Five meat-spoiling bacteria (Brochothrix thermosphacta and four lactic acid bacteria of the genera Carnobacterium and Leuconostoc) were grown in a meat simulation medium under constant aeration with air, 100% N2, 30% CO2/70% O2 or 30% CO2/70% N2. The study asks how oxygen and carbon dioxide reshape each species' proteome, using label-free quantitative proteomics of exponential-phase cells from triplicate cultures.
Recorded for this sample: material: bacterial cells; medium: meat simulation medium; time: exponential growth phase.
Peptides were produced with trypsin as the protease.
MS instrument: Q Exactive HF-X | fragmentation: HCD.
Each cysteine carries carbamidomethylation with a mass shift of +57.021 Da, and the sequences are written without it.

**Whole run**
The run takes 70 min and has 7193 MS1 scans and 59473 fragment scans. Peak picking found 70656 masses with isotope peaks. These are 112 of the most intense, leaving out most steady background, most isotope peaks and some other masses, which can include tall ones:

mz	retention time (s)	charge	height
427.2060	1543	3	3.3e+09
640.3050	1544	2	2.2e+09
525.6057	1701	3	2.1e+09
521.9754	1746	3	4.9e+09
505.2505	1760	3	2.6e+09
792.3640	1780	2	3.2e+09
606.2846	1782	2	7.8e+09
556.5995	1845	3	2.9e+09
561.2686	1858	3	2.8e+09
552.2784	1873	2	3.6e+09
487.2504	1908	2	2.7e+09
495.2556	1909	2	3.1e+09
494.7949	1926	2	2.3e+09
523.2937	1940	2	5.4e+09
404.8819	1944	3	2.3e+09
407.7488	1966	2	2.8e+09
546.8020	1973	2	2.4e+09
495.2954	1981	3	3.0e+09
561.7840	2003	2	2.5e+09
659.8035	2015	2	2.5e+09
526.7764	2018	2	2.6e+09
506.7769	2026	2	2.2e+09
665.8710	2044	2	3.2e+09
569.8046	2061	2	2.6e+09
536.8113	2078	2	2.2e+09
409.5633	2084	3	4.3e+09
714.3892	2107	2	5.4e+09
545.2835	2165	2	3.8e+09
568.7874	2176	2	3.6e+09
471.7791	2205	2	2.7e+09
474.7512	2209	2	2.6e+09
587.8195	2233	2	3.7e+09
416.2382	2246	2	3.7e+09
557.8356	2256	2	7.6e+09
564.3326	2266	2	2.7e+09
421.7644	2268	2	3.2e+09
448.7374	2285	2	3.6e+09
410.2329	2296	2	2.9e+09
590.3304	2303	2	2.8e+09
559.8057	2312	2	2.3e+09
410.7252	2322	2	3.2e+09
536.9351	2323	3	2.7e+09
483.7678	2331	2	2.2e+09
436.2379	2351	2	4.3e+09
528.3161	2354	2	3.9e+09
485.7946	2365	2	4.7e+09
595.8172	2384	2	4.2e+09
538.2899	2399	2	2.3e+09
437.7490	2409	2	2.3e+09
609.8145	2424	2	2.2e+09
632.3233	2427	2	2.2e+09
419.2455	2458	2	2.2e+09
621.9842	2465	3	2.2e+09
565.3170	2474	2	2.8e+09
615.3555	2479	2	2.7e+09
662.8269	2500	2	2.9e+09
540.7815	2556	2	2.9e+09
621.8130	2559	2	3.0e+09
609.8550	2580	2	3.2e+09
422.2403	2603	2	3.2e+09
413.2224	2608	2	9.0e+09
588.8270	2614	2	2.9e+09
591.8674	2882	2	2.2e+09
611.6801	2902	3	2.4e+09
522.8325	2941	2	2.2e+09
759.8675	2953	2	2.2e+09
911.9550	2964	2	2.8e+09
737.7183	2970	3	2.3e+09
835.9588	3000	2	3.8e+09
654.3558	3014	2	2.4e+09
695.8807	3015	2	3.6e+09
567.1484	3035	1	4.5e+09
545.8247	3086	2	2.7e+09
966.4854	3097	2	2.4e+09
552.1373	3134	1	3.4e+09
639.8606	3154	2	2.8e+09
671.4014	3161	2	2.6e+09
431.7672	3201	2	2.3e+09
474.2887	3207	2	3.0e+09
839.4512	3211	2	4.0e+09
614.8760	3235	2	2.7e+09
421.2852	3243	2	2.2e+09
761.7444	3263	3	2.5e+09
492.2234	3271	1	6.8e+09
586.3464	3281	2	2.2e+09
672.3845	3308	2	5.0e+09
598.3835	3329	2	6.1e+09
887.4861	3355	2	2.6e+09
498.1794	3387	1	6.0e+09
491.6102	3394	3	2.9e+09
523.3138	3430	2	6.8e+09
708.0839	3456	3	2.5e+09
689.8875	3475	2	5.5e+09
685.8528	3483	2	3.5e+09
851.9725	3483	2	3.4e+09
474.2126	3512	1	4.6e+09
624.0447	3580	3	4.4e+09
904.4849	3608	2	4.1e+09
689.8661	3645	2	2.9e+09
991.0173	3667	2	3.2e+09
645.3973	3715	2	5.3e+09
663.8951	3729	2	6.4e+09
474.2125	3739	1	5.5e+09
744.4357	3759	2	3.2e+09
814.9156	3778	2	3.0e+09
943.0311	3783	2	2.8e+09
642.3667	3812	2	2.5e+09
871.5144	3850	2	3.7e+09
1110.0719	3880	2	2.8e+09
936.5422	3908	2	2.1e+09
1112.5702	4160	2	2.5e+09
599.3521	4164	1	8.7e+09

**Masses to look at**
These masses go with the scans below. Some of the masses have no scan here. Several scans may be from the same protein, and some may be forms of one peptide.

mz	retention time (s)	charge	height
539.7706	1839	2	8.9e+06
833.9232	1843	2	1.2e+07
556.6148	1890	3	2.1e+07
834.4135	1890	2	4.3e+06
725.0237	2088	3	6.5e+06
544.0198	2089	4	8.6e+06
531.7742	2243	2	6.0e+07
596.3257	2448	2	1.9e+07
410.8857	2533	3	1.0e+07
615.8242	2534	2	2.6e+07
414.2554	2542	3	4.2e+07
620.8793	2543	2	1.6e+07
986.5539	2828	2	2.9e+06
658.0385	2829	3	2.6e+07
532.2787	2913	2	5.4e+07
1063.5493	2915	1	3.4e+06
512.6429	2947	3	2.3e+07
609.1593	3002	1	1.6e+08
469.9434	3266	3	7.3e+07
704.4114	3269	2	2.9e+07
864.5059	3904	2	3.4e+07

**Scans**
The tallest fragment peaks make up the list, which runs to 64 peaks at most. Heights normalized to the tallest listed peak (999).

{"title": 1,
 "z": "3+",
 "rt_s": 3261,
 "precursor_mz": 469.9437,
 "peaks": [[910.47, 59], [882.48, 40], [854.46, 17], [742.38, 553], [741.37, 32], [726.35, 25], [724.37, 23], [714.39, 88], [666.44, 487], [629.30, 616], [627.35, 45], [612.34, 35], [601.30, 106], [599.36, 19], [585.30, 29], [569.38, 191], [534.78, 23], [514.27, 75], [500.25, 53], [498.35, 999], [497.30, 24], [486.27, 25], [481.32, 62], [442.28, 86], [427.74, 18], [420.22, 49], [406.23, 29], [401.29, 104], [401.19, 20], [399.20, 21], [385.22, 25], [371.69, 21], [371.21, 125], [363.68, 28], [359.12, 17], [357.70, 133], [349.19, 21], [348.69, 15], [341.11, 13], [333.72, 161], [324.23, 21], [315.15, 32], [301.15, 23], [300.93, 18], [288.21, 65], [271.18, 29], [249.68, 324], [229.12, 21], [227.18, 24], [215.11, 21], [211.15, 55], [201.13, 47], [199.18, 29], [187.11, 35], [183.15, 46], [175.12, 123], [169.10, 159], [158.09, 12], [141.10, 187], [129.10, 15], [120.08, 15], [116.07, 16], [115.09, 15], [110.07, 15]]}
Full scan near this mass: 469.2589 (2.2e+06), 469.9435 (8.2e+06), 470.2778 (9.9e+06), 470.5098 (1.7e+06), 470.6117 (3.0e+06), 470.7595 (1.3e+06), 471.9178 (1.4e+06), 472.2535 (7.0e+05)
Peak identities: 175.12 [y1 +R]; 288.21 [y2 +L]; 401.29 [y3 +L]; 498.35 [y4 +P]; 249.68 [y4++]; 569.38 [y5 +A]; 666.44 [y6 +P]; 333.72 [y6++]; 229.12 [b2 +DL]; 385.22 [b3 +R]; 500.25 [b4 +D]; 629.30 [b5 +E]; 315.15 [b5++]; 742.38 [b6 +L]; 371.69 [b6++]; 420.22 [b7++ +P]; 910.47 [b8 +A]; 158.09 [y1-NH3]; 271.18 [y2-NH3]; 481.32 [y4-NH3]; 724.37 [b6-H2O]; 201.13 [a2]; 601.30 [a5]; 714.39 [a6]; 882.48 [a8]; 141.10 [internal-PA-CO]; 169.10 [internal-PA]; 183.15 [internal-LP-CO]; 199.18 [internal-LL-CO]; 211.15 [internal-LP]; 227.18 [internal-LL]; 324.23 [internal-PLL]; 514.27 [internal-LRDE]
Top hit: DLRDELPAPLLR
How sure: 99%

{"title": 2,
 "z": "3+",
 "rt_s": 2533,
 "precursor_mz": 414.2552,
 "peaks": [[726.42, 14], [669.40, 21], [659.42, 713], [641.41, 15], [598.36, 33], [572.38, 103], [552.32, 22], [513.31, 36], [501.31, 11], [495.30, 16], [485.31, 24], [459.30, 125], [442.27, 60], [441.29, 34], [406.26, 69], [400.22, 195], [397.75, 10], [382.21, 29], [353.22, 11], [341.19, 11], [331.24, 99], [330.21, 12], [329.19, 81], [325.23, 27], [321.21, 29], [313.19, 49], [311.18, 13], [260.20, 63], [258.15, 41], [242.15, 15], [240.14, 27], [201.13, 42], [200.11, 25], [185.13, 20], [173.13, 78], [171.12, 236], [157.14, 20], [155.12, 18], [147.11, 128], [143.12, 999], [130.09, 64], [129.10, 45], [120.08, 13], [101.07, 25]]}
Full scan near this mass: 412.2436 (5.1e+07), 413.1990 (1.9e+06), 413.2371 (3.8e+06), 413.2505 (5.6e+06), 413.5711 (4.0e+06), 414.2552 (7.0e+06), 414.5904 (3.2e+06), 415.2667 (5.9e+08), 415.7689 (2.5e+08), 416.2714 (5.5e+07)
Peak identities: 147.11 [y1 +K]; 501.31 [y4 +PEK]; 598.36 [y5 +P]; 185.13 [b2 +IA]; 130.09 [y1-NH3]; 242.15 [y4-H2O++]; 157.14 [a2]
Top hit: IALTMLPPEKK
How sure: 90%

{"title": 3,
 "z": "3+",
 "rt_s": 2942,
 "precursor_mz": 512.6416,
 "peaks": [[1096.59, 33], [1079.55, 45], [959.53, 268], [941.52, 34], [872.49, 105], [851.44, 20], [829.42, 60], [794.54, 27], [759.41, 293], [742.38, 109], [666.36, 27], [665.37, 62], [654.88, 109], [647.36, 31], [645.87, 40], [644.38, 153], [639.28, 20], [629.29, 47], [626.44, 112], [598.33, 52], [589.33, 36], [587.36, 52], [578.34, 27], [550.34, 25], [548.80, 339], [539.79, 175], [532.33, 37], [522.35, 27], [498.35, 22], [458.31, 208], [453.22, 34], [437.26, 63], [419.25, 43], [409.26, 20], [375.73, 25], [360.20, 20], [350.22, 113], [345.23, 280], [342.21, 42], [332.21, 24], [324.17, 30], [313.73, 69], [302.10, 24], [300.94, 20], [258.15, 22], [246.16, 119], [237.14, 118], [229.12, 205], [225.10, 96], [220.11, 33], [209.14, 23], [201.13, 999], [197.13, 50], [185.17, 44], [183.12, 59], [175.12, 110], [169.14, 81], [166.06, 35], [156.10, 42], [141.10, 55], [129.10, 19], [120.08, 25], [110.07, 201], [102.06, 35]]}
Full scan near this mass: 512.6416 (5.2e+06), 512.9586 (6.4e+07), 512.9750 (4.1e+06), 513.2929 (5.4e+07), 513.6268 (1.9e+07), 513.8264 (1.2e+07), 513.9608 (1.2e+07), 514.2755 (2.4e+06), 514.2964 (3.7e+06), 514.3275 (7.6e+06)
Against scan 1, this peptide measures about 128.09 Da heavier. Shared peaks include that scan's b2, b5 and b6. Moved by the same mass, divided by the ion's charge: scan 1's y4 to 626.44 (y5 here), y4++ to 313.73 (y5++ here), y6 to 794.54 (y7 here).
Peak identities: 626.44 [y5]; 313.73 [y5++]; 794.54 [y7 +PA]; 229.12 [b2 +DL]; 629.29 [b5 +RDE]; 742.38 [b6 +L]; 129.10 [y1-H2O]; 201.13 [a2]; 102.06 [imm. E]
Top hit: DLRDELPAPLLRK
How sure: 90%

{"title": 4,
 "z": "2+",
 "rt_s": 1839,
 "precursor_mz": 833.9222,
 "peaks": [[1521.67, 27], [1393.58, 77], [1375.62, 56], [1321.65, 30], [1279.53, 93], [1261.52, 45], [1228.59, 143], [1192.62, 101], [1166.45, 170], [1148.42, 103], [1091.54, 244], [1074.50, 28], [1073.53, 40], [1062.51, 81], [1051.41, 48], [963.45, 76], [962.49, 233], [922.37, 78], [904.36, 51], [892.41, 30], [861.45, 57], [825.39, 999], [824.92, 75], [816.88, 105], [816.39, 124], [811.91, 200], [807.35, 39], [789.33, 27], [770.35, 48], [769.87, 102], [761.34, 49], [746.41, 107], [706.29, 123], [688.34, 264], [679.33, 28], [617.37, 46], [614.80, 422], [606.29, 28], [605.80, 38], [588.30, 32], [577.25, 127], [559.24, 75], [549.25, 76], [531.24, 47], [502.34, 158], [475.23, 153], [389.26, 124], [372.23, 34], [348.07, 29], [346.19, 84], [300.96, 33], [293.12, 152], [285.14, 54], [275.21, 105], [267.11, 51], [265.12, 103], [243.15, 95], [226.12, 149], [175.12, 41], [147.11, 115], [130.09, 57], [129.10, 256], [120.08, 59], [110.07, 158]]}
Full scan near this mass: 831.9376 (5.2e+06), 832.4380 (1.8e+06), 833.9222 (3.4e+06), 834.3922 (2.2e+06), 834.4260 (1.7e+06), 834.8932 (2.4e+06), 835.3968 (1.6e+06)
Peak identities: 175.12 [y1 +R]; 346.19 [y3 +NG]; 475.23 [y4 +E]; 588.30 [b6]; 1192.62 [b11]; 1321.65 [b12 +E]; 892.41 [y7-NH3]; 963.45 [y8-NH3]; 1062.51 [y9-NH3]; 688.34 [y12-H2O++]; 824.92 [parent-H2O++]; 825.39 [parent-NH3++]
Top hit: TTATNVVAYRDENGR
How sure: 90%
Apparently also in the isolation window: EYFHETDEDINKK [z=2] - 147.11 [y1]; 275.21 [y2]; 293.12 [b2]; 389.26 [y3]; 502.34 [y4]; 577.25 [b4]; 617.37 [y5]; 706.29 [b5]; 746.41 [y6]; 922.37 [b7]; 962.49 [y8]; 1051.41 [b8]; 1091.54 [y9]; 1166.45 [b9]; 1228.59 [y10]; 1279.53 [b10]; 1521.67 [b12]

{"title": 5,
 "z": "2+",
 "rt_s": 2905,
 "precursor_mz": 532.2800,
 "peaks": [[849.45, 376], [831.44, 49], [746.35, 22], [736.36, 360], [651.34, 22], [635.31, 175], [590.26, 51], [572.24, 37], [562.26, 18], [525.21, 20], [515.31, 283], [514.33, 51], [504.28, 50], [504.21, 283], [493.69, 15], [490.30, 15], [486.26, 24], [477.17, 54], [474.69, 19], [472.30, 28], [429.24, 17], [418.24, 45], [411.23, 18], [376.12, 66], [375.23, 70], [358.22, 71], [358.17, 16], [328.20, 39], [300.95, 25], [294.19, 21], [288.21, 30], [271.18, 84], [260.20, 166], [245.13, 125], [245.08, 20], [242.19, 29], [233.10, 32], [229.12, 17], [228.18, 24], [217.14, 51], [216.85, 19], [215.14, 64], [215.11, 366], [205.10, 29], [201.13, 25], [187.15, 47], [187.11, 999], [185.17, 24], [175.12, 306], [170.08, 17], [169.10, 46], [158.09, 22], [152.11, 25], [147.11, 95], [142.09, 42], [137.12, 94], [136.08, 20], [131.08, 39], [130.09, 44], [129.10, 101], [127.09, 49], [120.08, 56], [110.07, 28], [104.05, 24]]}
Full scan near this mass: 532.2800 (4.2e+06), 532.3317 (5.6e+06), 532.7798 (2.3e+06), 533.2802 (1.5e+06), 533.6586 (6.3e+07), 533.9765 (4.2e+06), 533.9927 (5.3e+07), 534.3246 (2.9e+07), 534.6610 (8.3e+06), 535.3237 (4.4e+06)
Peak identities: 147.11 [y1 +K]; 260.20 [y2 +L]; 375.23 [y3 +D]; 504.28 [y4 +E]; 635.31 [y5 +M]; 736.36 [y6 +T]; 849.45 [y7 +L]; 215.11 [b2 +DV]; 328.20 [b3 +L]; 429.24 [b4 +T]; 129.10 [y1-H2O]; 130.09 [y1-NH3]; 242.19 [y2-H2O]; 486.26 [y4-H2O]; 831.44 [y7-H2O]; 411.23 [b4-H2O]; 187.11 [a2]; 187.15 [internal-LT-CO]; 201.13 [internal-DL-CO]; 205.10 [internal-TM-CO]; 215.14 [internal-LT]; 229.12 [internal-DL]; 233.10 [internal-TM]; 245.08 [internal-ED]; 358.17 [internal-EDL]; 376.12 [internal-MED]; 477.17 [internal-TMED]; 104.05 [imm. M]
Top hit: DVLTMEDLK
How sure: 99%

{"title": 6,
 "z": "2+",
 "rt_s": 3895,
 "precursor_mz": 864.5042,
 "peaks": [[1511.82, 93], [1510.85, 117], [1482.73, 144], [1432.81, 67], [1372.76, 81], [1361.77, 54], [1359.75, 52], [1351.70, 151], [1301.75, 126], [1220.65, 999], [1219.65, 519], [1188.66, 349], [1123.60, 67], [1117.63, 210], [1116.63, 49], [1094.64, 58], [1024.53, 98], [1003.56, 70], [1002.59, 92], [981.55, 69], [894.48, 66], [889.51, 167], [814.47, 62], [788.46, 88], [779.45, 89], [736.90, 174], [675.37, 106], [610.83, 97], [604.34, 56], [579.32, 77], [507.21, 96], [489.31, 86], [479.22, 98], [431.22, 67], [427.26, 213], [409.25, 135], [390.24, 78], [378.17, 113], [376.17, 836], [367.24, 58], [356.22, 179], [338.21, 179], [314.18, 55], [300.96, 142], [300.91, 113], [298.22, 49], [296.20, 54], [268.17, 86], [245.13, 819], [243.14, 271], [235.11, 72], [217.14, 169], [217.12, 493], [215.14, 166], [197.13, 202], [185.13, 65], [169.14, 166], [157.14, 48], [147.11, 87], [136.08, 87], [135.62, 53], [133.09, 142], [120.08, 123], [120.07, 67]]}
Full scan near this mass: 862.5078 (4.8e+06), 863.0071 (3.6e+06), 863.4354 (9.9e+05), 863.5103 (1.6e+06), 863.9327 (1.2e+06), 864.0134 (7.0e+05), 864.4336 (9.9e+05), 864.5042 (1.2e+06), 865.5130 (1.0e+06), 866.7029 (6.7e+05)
Peak identities: 147.11 [y1 +K]; 390.24 [y4 +GSV]; 489.31 [y5 +V]; 604.34 [y6 +D]; 675.37 [y7 +A]; 788.46 [y8 +L]; 889.51 [y9 +T]; 1002.59 [y10 +L]; 1117.63 [y11 +D]; 1188.66 [y12 +A]; 1301.75 [y13 +L]; 243.14 [b2 +EI]; 356.22 [b3 +L]; 427.26 [b4 +A]; 338.21 [b3-H2O]; 409.25 [b4-H2O]; 215.14 [a2]; 298.22 [internal-ILA]
Top hit: EILALADLTLADVGSVK
How sure: 99%

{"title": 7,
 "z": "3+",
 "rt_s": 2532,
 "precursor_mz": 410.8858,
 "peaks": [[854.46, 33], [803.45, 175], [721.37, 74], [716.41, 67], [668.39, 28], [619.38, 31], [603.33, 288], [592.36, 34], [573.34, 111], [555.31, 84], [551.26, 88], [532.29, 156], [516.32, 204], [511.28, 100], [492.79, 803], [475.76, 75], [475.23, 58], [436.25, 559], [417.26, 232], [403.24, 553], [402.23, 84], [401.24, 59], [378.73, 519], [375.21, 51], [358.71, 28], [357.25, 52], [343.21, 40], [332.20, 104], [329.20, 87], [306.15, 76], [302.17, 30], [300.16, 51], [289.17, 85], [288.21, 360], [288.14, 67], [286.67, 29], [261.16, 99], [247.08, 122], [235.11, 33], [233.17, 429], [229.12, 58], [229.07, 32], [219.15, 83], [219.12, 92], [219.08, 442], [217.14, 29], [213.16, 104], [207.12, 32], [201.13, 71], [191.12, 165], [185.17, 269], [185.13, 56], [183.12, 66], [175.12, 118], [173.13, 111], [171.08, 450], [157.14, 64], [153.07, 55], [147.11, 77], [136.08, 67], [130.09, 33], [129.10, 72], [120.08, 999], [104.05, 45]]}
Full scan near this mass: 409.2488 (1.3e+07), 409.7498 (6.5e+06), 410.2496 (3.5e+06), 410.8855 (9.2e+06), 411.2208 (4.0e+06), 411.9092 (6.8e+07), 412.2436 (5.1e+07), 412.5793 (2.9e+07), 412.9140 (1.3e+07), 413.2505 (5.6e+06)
Peak identities: 175.12 [y1 +R]; 329.20 [y3 +PG]; 286.67 [y5++ +SR]; 343.21 [y6++ +L]; 378.73 [y7++ +A]; 436.25 [y8++ +D]; 492.79 [y9++ +I]; 247.08 [b2 +DM]; 555.31 [y5-NH3]; 668.39 [y6-NH3]; 854.46 [y8-NH3]; 229.07 [b2-H2O]; 219.08 [a2]; 300.16 [internal-IDA]; 104.05 [imm. M]
Top hit: DMIDALSRPGR
How sure: 99%

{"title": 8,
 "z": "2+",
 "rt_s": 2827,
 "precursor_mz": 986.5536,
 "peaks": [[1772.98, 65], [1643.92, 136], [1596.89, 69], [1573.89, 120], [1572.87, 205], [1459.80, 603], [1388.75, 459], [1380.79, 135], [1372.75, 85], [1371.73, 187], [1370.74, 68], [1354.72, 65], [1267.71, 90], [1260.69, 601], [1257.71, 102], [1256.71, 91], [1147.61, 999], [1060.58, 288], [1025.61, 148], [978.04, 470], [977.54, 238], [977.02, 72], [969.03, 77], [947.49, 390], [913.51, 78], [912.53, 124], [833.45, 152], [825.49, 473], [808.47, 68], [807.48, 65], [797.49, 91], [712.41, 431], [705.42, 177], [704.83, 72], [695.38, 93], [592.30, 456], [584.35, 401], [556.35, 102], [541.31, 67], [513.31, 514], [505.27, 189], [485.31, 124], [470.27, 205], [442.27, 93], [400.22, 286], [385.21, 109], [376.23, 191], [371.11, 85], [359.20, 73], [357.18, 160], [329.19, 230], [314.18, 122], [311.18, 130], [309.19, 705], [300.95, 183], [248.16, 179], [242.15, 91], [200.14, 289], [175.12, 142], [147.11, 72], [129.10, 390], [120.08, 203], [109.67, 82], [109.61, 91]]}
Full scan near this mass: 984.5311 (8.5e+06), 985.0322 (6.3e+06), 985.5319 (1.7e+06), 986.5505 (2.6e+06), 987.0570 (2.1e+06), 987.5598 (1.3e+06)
Peak identities: 147.11 [y1 +K]; 248.16 [y2 +T]; 376.23 [y3 +Q]; 505.27 [y4 +E]; 592.30 [y5 +S]; 833.45 [y7 +QL]; 947.49 [y8 +N]; 1060.58 [y9 +L]; 1147.61 [y10 +S]; 1260.69 [y11 +L]; 1388.75 [y12 +Q]; 1459.80 [y13 +A]; 1572.87 [y14 +L]; 1643.92 [y15 +A]; 1772.98 [y16 +E]; 200.14 [b2 +AK]; 329.19 [b3 +E]; 400.22 [b4 +A]; 513.31 [b5 +L]; 584.35 [b6 +A]; 712.41 [b7 +Q]; 825.49 [b8 +L]; 912.53 [b9 +S]; 1025.61 [b10 +L]; 1267.71 [b12 +NQ]; 1380.79 [b13 +L]; 1596.89 [b15 +SE]; 129.10 [y1-H2O]; 359.20 [y3-NH3]; 1370.74 [y12-H2O]; 1371.73 [y12-NH3]; 311.18 [b3-H2O]; 695.38 [b7-NH3]; 807.48 [b8-H2O]; 808.47 [b8-NH3]; 485.31 [a5]; 556.35 [a6]; 797.49 [a8]; 977.54 [parent-H2O++]; 978.04 [parent-NH3++]; 242.15 [internal-QL]; 314.18 [internal-EAL]; 385.21 [internal-EALA]; 442.27 [internal-KEAL]
Top hit: AKEALAQLSLNQLSEQTK
How sure: 99%

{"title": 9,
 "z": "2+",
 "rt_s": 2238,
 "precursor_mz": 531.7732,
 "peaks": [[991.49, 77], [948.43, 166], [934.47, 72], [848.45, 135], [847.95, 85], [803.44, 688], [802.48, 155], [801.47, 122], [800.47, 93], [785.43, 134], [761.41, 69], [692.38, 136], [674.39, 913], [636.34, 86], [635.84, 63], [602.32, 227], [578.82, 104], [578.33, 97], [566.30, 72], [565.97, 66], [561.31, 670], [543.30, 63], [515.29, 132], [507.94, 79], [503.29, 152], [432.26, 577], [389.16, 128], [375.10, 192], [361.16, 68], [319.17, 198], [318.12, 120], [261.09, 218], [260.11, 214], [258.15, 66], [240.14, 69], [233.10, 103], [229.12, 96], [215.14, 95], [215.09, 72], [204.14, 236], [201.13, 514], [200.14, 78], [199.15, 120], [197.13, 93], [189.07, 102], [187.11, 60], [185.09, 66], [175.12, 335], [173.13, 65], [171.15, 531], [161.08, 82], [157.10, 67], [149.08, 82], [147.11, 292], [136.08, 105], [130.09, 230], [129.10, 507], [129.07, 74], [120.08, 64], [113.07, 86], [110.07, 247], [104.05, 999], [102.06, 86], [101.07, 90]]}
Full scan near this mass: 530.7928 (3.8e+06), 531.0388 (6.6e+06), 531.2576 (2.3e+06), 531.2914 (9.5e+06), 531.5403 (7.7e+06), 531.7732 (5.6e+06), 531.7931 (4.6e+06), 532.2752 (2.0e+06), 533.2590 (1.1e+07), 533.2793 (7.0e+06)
Peak identities: 175.12 [y1 +R]; 432.26 [y4 +GTV]; 561.31 [y5 +E]; 674.39 [y6 +L]; 803.44 [y7 +E]; 934.47 [y8 +M]; 129.07 [b2 +AG]; 260.11 [b3 +M]; 389.16 [b4 +E]; 543.30 [y5-H2O]; 785.43 [y7-H2O]; 101.07 [a2]; 361.16 [a4]; 161.08 [internal-GM-CO]; 173.13 [internal-TV-CO]; 189.07 [internal-GM]; 201.13 [internal-TV]; 233.10 [internal-ME-CO]; 240.14 [internal-GTV-H2O]; 258.15 [internal-GTV]; 261.09 [internal-ME]; 318.12 [internal-GME]; 102.06 [imm. E]; 104.05 [imm. M]
Top hit: AGMELEGTVR
How sure: 99%

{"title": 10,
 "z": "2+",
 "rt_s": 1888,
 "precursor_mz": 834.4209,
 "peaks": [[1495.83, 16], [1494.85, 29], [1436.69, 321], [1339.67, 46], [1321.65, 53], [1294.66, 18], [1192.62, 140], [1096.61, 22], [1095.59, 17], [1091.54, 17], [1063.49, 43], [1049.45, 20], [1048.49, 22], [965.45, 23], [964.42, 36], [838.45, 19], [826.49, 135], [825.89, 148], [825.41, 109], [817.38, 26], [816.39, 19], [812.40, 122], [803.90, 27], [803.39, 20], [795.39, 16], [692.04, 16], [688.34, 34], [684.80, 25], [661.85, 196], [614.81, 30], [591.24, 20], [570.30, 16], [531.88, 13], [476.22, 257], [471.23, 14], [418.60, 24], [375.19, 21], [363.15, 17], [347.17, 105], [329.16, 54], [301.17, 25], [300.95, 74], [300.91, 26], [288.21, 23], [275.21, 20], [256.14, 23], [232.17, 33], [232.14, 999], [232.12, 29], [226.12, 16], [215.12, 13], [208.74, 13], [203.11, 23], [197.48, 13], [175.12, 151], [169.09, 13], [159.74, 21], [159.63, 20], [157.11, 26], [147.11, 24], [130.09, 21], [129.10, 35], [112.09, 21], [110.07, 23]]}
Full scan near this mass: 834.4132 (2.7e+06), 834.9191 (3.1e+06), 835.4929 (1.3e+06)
Compared with scan 4, this peptide measures about 1.00 Da heavier. Shared peaks include that scan's b11, b12 and y1.
Peak identities: 175.12 [y1 +R]; 232.14 [y2 +G]; 347.17 [y3 +N[Deamidated]]; 476.22 [y4 +E]; 591.24 [y5 +D]; 203.11 [b2 +TT]; 375.19 [b4 +AT]; 1192.62 [b11]; 1321.65 [b12 +E]; 1436.69 [b13 +N[Deamidated]]; 157.11 [y1-H2O]; 215.12 [y2-NH3]; 329.16 [y3-H2O]; 964.42 [y8-NH3]; 1063.49 [y9-NH3]; 256.14 [b3-H2O]; 471.23 [b5-H2O]; 570.30 [b6-H2O]; 825.41 [parent-H2O++]; 112.09 [imm. R-NH3]
Top hit: TTATNVVAYRDEN[Deamidated]GR
How sure: 90%

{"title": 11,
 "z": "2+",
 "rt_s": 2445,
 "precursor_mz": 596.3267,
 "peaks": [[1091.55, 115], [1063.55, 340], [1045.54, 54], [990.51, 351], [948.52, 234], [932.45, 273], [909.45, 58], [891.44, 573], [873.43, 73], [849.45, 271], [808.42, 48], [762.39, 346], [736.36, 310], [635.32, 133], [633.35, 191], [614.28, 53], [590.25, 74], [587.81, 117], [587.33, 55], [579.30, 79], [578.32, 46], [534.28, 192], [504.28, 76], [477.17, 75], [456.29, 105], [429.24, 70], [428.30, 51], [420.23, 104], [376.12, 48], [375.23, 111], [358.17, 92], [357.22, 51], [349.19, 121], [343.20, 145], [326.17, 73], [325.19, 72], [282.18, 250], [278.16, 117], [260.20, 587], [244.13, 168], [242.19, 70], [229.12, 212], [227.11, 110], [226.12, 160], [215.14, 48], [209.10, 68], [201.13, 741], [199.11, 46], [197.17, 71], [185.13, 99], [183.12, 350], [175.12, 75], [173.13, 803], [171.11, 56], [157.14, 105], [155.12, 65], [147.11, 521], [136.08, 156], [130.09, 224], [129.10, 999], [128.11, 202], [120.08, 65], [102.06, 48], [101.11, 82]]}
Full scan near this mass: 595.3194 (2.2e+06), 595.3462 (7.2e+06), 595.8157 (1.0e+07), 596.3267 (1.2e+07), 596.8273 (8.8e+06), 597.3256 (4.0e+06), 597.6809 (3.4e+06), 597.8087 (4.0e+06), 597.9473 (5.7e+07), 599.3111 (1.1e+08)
Compared with scan 5, this peptide measures about 128.09 Da heavier. Recurring here: that scan's y1, y2, y3, y4, y5, y6 and y7. Shifted by that mass: scan 5's b2 to 343.20 (b3 here), b3 to 456.29 (b4 here).
Peak identities: 147.11 [y1 +K]; 260.20 [y2 +L]; 375.23 [y3 +D]; 504.28 [y4 +E]; 635.32 [y5 +M]; 736.36 [y6 +T]; 849.45 [y7 +L]; 948.52 [y8 +V]; 1063.55 [y9 +D]; 244.13 [b2 +KD]; 343.20 [b3 +V]; 456.29 [b4 +L]; 932.45 [b8]; 1045.54 [b9 +L]; 129.10 [y1-H2O]; 130.09 [y1-NH3]; 242.19 [y2-H2O]; 357.22 [y3-H2O]; 226.12 [b2-H2O]; 227.11 [b2-NH3]; 325.19 [b3-H2O]; 326.17 [b3-NH3]; 101.11 [a1]; 428.30 [a4]; 587.81 [parent-NH3++]; 358.17 [internal-EDL]; 376.12 [internal-MED]; 477.17 [internal-TMED]; 102.06 [imm. E]
Top hit: KDVLTMEDLK
How sure: 99%
Apparently also in the isolation window: VTVEEVNAAMK [z=2] - 201.13 [b2]; 278.16 [y2]; 349.19 [y3]; 420.23 [y4]; 429.24 [b4]; 534.28 [y5]; 633.35 [y6]; 762.39 [y7]; 891.44 [y8]; 990.51 [y9]; 1091.55 [y10]

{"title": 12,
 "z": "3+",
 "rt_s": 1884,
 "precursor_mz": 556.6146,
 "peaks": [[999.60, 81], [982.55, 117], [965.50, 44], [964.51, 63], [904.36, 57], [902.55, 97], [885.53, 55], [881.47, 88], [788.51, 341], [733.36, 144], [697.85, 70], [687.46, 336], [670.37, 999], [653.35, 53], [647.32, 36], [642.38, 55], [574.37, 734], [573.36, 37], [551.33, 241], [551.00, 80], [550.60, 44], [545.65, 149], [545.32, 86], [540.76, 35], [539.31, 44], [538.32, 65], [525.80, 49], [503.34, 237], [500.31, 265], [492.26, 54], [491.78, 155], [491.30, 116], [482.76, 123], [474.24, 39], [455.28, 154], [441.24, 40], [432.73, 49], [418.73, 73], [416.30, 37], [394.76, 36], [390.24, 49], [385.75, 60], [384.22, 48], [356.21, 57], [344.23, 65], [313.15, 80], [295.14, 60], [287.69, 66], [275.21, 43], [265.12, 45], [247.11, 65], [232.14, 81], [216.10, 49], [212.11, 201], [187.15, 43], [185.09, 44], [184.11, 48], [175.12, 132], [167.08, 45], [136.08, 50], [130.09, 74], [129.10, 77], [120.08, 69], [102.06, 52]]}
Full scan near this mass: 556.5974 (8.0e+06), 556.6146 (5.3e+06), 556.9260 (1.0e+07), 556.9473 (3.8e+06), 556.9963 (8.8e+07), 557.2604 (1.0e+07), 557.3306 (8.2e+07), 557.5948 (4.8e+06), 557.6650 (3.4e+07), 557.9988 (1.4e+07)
Peak identities: 175.12 [y1 +R]; 232.14 [y2 +G]; 540.76 [y9++]; 647.32 [y11++ +NV]; 697.85 [y12++ +T]; 733.36 [y13++ +A]; 185.09 [b2-H2O]; 102.06 [imm. E]; 136.08 [imm. Y]
Top hit: TTATNVVAYRDEN[Deamidated]GR
How sure: 65%

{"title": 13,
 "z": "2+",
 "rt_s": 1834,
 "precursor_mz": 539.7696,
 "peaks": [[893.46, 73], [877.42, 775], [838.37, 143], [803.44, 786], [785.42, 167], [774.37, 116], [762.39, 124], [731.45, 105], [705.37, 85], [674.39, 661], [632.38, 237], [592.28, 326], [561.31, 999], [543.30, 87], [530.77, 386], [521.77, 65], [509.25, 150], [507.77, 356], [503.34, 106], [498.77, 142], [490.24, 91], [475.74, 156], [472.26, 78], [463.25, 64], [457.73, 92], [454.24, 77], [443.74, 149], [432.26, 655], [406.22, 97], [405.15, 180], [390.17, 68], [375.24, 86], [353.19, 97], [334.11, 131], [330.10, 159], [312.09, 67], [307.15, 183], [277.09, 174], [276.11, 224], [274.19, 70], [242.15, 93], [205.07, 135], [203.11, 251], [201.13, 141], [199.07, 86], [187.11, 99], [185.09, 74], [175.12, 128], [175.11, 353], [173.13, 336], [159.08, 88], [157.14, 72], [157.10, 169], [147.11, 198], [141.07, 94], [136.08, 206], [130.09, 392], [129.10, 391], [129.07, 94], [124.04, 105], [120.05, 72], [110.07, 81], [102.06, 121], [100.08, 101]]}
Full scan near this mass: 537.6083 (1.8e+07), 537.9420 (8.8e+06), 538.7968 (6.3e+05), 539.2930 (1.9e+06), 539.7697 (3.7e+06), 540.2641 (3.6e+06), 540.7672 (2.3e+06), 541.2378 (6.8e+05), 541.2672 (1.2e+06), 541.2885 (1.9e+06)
Compared with scan 9, the neutral mass is about 15.99 Da heavier. Recurring here: scan 9's b2, y1, y4, y5, y6 and y7. Shifted by that mass: scan 9's b3 to 276.11, b4 to 405.15.
Peak identities: 175.12 [y1 +R]; 274.19 [y2 +V]; 375.24 [y3 +T]; 432.26 [y4 +G]; 561.31 [y5 +E]; 674.39 [y6 +L]; 803.44 [y7 +E]; 475.74 [y8++ +M[Oxidation]]; 129.07 [b2 +AG]; 276.11 [b3 +M[Oxidation]]; 405.15 [b4 +E]; 543.30 [y5-H2O]; 785.42 [y7-H2O]; 443.74 [y8-CH4SO++]; 454.24 [b5-CH4SO]; 507.77 [parent-CH4SO++]; 334.11 [internal-GM[Oxidation]E]; 390.17 [internal-M[Oxidation]EL]; 102.06 [imm. E]
Top hit: AGM[Oxidation]ELEGTVR
How sure: 99%

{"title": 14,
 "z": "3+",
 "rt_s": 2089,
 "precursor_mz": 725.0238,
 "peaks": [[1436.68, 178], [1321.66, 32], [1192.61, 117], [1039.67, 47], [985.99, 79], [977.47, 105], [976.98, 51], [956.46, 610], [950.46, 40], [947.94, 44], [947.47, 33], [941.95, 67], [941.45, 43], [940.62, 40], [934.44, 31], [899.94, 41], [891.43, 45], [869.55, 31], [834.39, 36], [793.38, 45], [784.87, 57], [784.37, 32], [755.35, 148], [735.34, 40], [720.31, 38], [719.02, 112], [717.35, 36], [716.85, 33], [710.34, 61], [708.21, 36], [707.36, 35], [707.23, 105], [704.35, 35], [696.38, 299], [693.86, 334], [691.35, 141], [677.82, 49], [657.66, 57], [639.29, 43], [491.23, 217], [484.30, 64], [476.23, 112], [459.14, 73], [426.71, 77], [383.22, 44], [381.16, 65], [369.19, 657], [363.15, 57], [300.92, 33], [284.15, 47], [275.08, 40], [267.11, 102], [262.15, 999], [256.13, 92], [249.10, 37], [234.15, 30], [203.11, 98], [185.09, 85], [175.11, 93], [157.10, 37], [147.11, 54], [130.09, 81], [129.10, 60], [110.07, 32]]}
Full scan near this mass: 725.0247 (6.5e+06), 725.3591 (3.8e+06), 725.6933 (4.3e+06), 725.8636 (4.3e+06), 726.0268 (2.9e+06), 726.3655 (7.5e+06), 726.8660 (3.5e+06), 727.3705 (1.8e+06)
Relative to scan 10, the neutral mass is about 505.22 Da heavier. The peaks in common include scan 10's b2, b11, b12 and b13.
Peak identities: 262.15 [y2 +SR]; 369.19 [y6++]; 426.71 [y7++ +N[Deamidated]]; 491.23 [y8++ +E]; 793.38 [y13++]; 899.94 [y15++ +NV]; 950.46 [y16++ +T]; 985.99 [y17++ +A]; 657.66 [y17+++]; 691.35 [y18+++ +T]; 203.11 [b2 +TT]; 1192.61 [b11]; 1321.66 [b12 +E]; 1436.68 [b13 +N[Deamidated]]; 956.46 [b17++]; 834.39 [y7-H2O]; 735.34 [y12-NH3++]; 784.37 [y13-H2O++]; 784.87 [y13-NH3++]; 891.43 [y15-NH3++]; 941.45 [y16-H2O++]; 941.95 [y16-NH3++]; 976.98 [y17-H2O++]; 977.47 [y17-NH3++]; 185.09 [b2-H2O]; 256.13 [b3-H2O]; 947.94 [b17-NH3++]; 175.11 [a2]; 719.02 [parent-H2O+++]; 476.23 [internal-N[Deamidated]GRF]
Top hit: TTATNVVAYRDEN[Deamidated]GRFDSR
How sure: 90%

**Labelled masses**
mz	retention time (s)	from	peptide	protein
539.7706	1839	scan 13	AGM[Oxidation]ELEGTVR	RNA-binding transcriptional accessory protein (A0A2R8A344)
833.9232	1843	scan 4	TTATNVVAYRDENGR	RNA-binding transcriptional accessory protein (A0A2R8A344)
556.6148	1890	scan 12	TTATNVVAYRDEN[Deamidated]GR (uncertain)	RNA-binding transcriptional accessory protein (A0A2R8A344), if the peptide is right
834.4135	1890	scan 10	TTATNVVAYRDEN[Deamidated]GR	RNA-binding transcriptional accessory protein (A0A2R8A344)
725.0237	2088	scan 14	TTATNVVAYRDEN[Deamidated]GRFDSR	RNA-binding transcriptional accessory protein (A0A2R8A344)
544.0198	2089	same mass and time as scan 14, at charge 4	TTATNVVAYRDEN[Deamidated]GRFDSR	RNA-binding transcriptional accessory protein (A0A2R8A344)
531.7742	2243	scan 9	AGMELEGTVR	RNA-binding transcriptional accessory protein (A0A2R8A344)
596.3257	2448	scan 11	KDVLTMEDLK	RNA-binding transcriptional accessory protein (A0A2R8A344)
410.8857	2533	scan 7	DMIDALSRPGR	RNA-binding transcriptional accessory protein (A0A2R8A344)
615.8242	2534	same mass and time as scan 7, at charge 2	DMIDALSRPGR	RNA-binding transcriptional accessory protein (A0A2R8A344)
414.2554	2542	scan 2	IALTMLPPEKK	RNA-binding transcriptional accessory protein (A0A2R8A344)
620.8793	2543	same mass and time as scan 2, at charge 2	IALTMLPPEKK	RNA-binding transcriptional accessory protein (A0A2R8A344)
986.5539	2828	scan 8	AKEALAQLSLNQLSEQTK	RNA-binding transcriptional accessory protein (A0A2R8A344)
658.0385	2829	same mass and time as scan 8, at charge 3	AKEALAQLSLNQLSEQTK	RNA-binding transcriptional accessory protein (A0A2R8A344)
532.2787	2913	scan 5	DVLTMEDLK	RNA-binding transcriptional accessory protein (A0A2R8A344)
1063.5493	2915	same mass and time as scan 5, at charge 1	DVLTMEDLK	RNA-binding transcriptional accessory protein (A0A2R8A344)
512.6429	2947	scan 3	DLRDELPAPLLRK	RNA-binding transcriptional accessory protein (A0A2R8A344)
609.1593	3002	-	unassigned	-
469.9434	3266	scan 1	DLRDELPAPLLR	RNA-binding transcriptional accessory protein (A0A2R8A344)
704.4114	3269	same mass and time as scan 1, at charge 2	DLRDELPAPLLR	RNA-binding transcriptional accessory protein (A0A2R8A344)
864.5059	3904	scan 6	EILALADLTLADVGSVK	RNA-binding transcriptional accessory protein (A0A2R8A344)

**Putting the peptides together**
- Scans 1, 2, 3, 4, 5, 6, 7, 8, 9, 10, 11, 13 and 14: 11 peptides of RNA-binding transcriptional accessory protein (CKN69_05935, A0A2R8A344). These scans cover residues 514-532, 577-611, 619-661 and 717-727 of its 727 residues. Scan 12 may belong here too.